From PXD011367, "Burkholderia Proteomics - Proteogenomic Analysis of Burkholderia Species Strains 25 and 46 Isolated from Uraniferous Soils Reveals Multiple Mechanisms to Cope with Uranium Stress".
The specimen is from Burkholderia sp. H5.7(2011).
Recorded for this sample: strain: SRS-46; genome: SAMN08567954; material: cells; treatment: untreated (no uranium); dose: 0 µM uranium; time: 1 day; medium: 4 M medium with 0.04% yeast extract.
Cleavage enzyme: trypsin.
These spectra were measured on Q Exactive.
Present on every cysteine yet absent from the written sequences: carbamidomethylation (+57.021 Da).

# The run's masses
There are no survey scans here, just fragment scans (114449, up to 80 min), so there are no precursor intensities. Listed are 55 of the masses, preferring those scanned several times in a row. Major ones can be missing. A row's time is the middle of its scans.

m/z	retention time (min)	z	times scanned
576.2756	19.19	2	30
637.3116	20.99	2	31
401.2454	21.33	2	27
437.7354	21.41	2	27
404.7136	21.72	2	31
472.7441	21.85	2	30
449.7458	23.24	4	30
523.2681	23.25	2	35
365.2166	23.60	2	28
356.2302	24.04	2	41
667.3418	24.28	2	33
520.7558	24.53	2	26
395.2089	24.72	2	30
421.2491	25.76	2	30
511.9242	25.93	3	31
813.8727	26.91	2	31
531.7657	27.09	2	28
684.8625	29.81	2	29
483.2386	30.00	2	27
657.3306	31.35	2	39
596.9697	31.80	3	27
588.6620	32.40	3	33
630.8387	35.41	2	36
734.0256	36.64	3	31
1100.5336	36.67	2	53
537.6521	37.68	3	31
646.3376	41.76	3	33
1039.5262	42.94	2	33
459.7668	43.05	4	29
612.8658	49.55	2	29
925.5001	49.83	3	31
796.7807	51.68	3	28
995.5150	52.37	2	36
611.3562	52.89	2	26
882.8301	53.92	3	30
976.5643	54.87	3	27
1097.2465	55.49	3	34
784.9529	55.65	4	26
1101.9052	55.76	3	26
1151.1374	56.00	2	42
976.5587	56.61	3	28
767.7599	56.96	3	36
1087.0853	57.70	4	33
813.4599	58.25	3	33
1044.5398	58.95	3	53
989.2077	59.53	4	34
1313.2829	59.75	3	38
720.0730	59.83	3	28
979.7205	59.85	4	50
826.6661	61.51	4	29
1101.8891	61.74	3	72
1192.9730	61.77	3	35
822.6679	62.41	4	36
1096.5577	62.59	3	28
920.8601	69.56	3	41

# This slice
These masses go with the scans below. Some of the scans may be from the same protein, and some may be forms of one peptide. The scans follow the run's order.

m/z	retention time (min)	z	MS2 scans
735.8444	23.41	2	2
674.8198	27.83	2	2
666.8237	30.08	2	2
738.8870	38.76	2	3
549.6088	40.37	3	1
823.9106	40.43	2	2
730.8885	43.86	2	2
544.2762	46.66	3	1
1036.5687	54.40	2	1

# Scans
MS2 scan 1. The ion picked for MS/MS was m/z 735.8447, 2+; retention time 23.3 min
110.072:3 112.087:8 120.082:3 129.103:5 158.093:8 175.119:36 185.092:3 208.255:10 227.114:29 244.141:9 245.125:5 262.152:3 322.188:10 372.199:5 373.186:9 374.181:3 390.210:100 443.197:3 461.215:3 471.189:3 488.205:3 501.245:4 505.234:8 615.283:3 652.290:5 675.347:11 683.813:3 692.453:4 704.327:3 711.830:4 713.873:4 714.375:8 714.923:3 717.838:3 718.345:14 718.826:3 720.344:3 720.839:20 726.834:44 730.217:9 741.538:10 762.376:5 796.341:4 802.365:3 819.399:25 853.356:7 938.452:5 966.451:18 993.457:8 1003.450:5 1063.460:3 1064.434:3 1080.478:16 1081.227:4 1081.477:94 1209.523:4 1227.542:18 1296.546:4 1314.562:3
Labelled peaks: 112.087 = Imm-R-NH3, 120.082 = Imm-F, 158.093 = y1-NH3, 175.119 = y1, 244.141 = y2-H2O, 245.125 = y2-NH3, 262.152 = y2, 373.186 = y3-H2O, 505.234 = b4, 652.290 = b5, 726.834 = precursor-H2O 2+, 802.365 = y7-NH3, 819.399 = y7, 966.451 = y8, 1080.478 = b9, 1209.523 = b10, 1296.546 = b11
What it could be: {"VEEFFDAEIESR": "85%"}
From: Ferric uptake regulation protein (fur, A0A107IUC2, Burkholderia ubonensis)

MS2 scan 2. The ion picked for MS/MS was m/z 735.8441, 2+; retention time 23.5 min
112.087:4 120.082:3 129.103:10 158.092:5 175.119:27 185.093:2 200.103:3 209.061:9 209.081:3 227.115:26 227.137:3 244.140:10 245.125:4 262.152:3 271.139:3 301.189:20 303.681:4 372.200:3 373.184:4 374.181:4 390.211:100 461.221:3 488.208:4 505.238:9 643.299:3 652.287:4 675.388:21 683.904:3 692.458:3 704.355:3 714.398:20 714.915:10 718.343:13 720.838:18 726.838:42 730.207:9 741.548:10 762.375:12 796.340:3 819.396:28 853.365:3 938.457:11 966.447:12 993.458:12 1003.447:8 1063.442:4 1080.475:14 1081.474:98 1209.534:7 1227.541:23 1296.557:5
The same precursor as scan 1 and at about the same time. Shared peaks include that scan's b5, b9, b10, b11, y1, y2, y7 and y8.
Labelled peaks: 112.087 = Imm-R-NH3, 120.082 = Imm-F, 158.092 = y1-NH3, 175.119 = y1, 244.140 = y2-H2O, 245.125 = y2-NH3, 262.152 = y2, 373.184 = y3-H2O, 505.238 = b4, 652.287 = b5, 704.355 = y6, 726.838 = precursor-H2O 2+, 819.396 = y7, 966.447 = y8, 1080.475 = b9, 1209.534 = b10, 1296.557 = b11
What it could be: {"VEEFFDAEIESR": "99%"}
From: Ferric uptake regulation protein (fur, A0A107IUC2, Burkholderia ubonensis)

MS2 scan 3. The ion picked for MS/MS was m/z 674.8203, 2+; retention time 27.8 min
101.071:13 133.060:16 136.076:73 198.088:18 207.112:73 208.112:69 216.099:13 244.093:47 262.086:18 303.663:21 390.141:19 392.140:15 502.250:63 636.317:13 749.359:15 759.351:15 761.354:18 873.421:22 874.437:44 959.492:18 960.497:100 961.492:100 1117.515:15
Labelled peaks: 101.071 = Imm-Q, 136.076 = Imm-Y, 198.088 = b2-CH4SO, 262.086 = b2, 390.141 = b3, 749.359 = y6, 959.492 = y8
What it could be: {"M[Oxidation]NQPINAEYPR": "90%"}
From: Cytochrome C (WJ33_27360, A0A103RD79, Burkholderia ubonensis)

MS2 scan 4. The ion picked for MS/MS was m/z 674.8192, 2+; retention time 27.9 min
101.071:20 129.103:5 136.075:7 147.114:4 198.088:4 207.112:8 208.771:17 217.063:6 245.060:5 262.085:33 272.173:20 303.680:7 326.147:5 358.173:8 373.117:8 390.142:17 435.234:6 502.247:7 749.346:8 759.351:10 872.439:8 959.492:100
Same precursor as scan 3 and at about the same time. Shared peaks include scan 3's b2, b3 and y8.
Labelled peaks: 101.071 = Imm-Q, 136.075 = Imm-Y, 198.088 = b2-CH4SO, 245.060 = b2-NH3, 262.085 = b2, 272.173 = y2, 326.147 = b3-CH4SO, 373.117 = b3-NH3, 390.142 = b3, 435.234 = y3, 959.492 = y8
What it could be: {"M[Oxidation]NQPINAEYPR": "99%"}
From: Cytochrome C (WJ33_27360, A0A103RD79, Burkholderia ubonensis)

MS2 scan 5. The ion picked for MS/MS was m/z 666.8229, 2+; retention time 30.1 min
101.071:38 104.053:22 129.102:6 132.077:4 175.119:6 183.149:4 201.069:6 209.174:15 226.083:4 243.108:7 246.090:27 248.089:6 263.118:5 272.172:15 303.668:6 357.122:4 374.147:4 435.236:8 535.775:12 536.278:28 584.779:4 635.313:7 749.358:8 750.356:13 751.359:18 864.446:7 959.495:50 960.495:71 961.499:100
Compared with scan 4, this peptide measures about 15.99 Da lighter. The peaks in common include scan 4's y2, y3 and y8. Moved by the same mass: scan 4's b2 to 246.090, b3 to 374.147.
Labelled peaks: 101.071 = Imm-Q, 104.053 = Imm-M, 175.119 = y1, 246.090 = b2, 272.172 = y2, 357.122 = b3-NH3, 374.147 = b3, 435.236 = y3, 635.313 = y5, 749.358 = y6, 751.359 = b7-H2O, 959.495 = y8
What it could be: {"MNQPINAEYPR": "99%"}
From: Cytochrome C (WJ33_27360, A0A103RD79, Burkholderia ubonensis)

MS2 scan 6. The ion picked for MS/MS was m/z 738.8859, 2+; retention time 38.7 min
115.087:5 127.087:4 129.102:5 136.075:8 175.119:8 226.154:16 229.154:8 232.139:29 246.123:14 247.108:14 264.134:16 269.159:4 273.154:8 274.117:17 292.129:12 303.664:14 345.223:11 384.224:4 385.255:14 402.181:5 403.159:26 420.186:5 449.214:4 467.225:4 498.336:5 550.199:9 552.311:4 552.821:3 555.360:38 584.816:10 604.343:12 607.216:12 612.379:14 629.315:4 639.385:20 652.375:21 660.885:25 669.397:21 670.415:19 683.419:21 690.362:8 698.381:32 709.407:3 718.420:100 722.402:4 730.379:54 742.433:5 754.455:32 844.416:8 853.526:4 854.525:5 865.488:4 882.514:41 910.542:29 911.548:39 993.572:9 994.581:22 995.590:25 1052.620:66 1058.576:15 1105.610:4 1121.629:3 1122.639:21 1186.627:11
Labelled peaks: 136.075 = Imm-Y, 175.119 = y1, 232.139 = y2, 264.134 = a2, 274.117 = b2-H2O, 292.129 = b2, 345.223 = y3, 402.181 = b3-H2O, 403.159 = b3-NH3, 420.186 = b3, 550.199 = b4-NH3, 555.360 = y5, 584.816 = y11-NH3 2+, 607.216 = b5-NH3, 652.375 = y6-NH3, 669.397 = y6, 730.379 = precursor-NH3 2+, 853.526 = y8, 910.542 = y9
What it could be: {"QYQM[Oxidation]GLANPLLGR": "99%"}
From: Cytochrome C (WJ33_27360, A0A103RD79, Burkholderia ubonensis)

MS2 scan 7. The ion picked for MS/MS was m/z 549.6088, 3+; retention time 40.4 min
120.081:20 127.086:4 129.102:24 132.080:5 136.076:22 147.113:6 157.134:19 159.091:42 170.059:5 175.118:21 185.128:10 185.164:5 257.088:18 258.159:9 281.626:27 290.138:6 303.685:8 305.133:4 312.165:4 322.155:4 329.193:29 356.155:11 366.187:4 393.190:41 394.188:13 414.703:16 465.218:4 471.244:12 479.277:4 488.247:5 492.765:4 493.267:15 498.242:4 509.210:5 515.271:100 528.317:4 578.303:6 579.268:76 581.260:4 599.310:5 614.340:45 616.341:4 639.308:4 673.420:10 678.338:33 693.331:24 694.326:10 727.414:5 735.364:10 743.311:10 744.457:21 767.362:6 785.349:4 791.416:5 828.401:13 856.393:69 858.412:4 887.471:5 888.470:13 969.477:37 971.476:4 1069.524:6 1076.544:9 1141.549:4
Labelled peaks: 136.076 = Imm-Y, 157.134 = a2, 159.091 = Imm-W, 175.118 = y1, 185.128 = b2, 281.626 = y4-NH3 2+, 290.138 = y4 2+, 322.155 = y2, 329.193 = y3-CH4SO, 393.190 = y3, 515.271 = y4-CH4SO, 578.303 = b6, 579.268 = y4, 614.340 = y5-CH4SO, 639.308 = y10 2+, 678.338 = y5, 693.331 = b7, 694.326 = y11-H2O 2+, 735.364 = y13-CH4SO 2+, 767.362 = y13 2+, 791.416 = y6, 828.401 = a8, 856.393 = b8, 969.477 = b9, 1076.544 = y9-CH4SO
What it could be: {"LAGQHADYLVWAM[Oxidation]R": "99%"}
From: Cytochrome C (WJ33_27360, A0A103RD79, Burkholderia ubonensis)

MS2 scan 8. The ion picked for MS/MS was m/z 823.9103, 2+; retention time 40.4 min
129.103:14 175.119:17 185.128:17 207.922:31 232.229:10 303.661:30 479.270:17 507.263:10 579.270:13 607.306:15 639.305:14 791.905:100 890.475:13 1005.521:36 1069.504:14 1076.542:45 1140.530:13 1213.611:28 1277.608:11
The same neutral mass as scan 7, at another charge and at about the same time. Recurring here: scan 7's b2, y1, y4 and y10 2+.
Labelled peaks: 175.119 = y1, 185.128 = b2, 479.270 = a5, 507.263 = b5, 579.270 = y4, 607.306 = y10-CH4SO 2+, 639.305 = y10 2+, 791.905 = precursor-CH4SO 2+, 1069.504 = y8, 1076.542 = y9-CH4SO, 1140.530 = y9, 1213.611 = y10-CH4SO, 1277.608 = y10
What it could be: {"LAGQHADYLVWAM[Oxidation]R": "90%"}
From: Cytochrome C (WJ33_27360, A0A103RD79, Burkholderia ubonensis)

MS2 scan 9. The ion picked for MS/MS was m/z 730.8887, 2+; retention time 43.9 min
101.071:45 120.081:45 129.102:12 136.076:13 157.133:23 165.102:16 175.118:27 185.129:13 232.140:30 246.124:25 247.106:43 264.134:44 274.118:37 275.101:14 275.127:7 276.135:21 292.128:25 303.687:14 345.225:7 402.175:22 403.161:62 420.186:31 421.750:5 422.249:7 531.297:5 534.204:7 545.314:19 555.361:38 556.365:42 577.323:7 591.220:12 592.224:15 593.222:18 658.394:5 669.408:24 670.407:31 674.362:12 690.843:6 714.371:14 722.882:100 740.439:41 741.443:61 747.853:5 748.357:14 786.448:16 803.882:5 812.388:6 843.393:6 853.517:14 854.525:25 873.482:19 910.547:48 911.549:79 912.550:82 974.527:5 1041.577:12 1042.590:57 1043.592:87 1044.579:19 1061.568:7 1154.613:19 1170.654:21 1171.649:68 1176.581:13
Compared with scan 6, the neutral mass is about 15.99 Da lighter. Shared peaks include scan 6's b3, y1, y2, y3, y5, y6, y8 and y9.
Labelled peaks: 101.071 = a1, 136.076 = Imm-Y, 175.118 = y1, 232.140 = y2, 264.134 = a2, 274.118 = b2-H2O, 275.101 = b2-NH3, 292.128 = b2, 345.225 = y3, 402.175 = b3-H2O, 403.161 = b3-NH3, 420.186 = b3, 534.204 = b4-NH3, 555.361 = y5, 591.220 = b5-NH3, 669.408 = y6, 740.439 = y7, 853.517 = y8, 910.547 = y9, 1041.577 = y10
What it could be: {"QYQMGLANPLLGR": "99%"}
From: Cytochrome C (WJ33_27360, A0A103RD79, Burkholderia ubonensis)

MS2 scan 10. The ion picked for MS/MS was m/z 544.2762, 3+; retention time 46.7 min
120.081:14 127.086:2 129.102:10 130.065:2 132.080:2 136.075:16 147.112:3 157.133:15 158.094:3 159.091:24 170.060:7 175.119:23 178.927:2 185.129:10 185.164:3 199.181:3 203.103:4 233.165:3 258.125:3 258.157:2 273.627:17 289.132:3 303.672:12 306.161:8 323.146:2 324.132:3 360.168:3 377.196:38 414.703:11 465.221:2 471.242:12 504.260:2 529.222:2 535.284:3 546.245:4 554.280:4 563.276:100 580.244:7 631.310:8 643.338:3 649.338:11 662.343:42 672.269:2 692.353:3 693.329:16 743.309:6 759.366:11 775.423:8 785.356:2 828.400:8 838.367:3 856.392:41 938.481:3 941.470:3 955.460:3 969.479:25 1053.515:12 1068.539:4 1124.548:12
Against scan 7, the neutral mass is about 16.00 Da lighter. Shared peaks include scan 7's b2, b7, b8, b9 and y1. Shifted by that mass: that scan's y2 to 306.161, y3 to 377.196, y4 to 563.276, y5 to 662.343, y6 to 775.423.
Labelled peaks: 136.075 = Imm-Y, 157.133 = a2, 158.094 = y1-NH3, 159.091 = Imm-W, 175.119 = y1, 185.129 = b2, 258.125 = int(WA), 273.627 = y4-NH3 2+, 289.132 = y2-NH3, 306.161 = y2, 323.146 = int(GQH), 324.132 = int(HAD), 360.168 = y3-NH3, 377.196 = y3, 546.245 = y4-NH3, 563.276 = y4, 631.310 = y10 2+, 662.343 = y5, 693.329 = b7, 759.366 = y13 2+, 775.423 = y6, 828.400 = a8, 856.392 = b8, 938.481 = y7, 969.479 = b9, 1053.515 = y8, 1068.539 = b10, 1124.548 = y9
What it could be: {"LAGQHADYLVWAMR": "99%"}
From: Cytochrome C (WJ33_27360, A0A103RD79, Burkholderia ubonensis)

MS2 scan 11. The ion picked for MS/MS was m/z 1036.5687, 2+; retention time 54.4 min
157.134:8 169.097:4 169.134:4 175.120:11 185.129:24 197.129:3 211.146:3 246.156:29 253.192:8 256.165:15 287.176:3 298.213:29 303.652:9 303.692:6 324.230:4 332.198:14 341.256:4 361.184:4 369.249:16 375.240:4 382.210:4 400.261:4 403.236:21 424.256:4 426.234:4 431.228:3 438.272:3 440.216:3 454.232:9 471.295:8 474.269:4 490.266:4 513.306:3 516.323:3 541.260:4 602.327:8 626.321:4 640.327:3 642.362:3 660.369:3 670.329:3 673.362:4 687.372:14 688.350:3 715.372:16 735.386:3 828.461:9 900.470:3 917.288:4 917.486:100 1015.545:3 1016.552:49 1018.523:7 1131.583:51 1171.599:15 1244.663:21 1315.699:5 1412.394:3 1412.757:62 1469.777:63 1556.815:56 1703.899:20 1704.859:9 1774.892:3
Labelled peaks: 157.134 = a2, 169.097 = int(PA), 169.134 = int(VP-CO), 175.120 = y1, 185.129 = b2, 197.129 = int(VP), 246.156 = y2, 256.165 = int(AIA), 298.213 = b3, 332.198 = int(IAF), 341.256 = a4, 361.184 = y3, 369.249 = b4, 403.236 = int(AIAF), 474.269 = y4, 516.323 = b5, 602.327 = y5, 642.362 = b7-H2O, 660.369 = b7, 673.362 = y6, 735.386 = y14 2+, 828.461 = b9, 900.470 = y8-NH3, 917.486 = y8, 1016.552 = y9, 1131.583 = y10, 1244.663 = y11, 1315.699 = y12, 1412.757 = y13, 1469.777 = y14, 1556.815 = y15, 1703.899 = y16, 1774.892 = y17
What it could be: {"IAIAFSGPALDVPFAQLDAR": "99%"}
From: Spermidine synthase (C5615_14120, A0A2S8IVC4, Burkholderia cepacia)

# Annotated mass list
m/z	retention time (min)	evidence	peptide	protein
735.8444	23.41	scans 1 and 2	VEEFFDAEIESR	fur
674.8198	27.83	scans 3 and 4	M[Oxidation]NQPINAEYPR	Cytochrome C (A0A103RD79)
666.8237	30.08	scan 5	MNQPINAEYPR	Cytochrome C (A0A103RD79)
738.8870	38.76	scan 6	QYQM[Oxidation]GLANPLLGR	Cytochrome C (A0A103RD79)
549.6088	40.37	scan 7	LAGQHADYLVWAM[Oxidation]R	Cytochrome C (A0A103RD79)
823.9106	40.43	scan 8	LAGQHADYLVWAM[Oxidation]R	Cytochrome C (A0A103RD79)
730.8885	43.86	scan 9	QYQMGLANPLLGR	Cytochrome C (A0A103RD79)
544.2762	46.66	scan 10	LAGQHADYLVWAMR	Cytochrome C (A0A103RD79)
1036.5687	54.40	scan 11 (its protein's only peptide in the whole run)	IAIAFSGPALDVPFAQLDAR	Spermidine synthase (A0A2S8IVC4) (rests on one peptide)

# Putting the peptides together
- Scans 3, 4, 5, 6, 7, 8, 9 and 10: 3 peptides of Cytochrome C (WJ33_27360, A0A103RD79, Burkholderia ubonensis). These scans cover residues 47-84 of its 119 residues.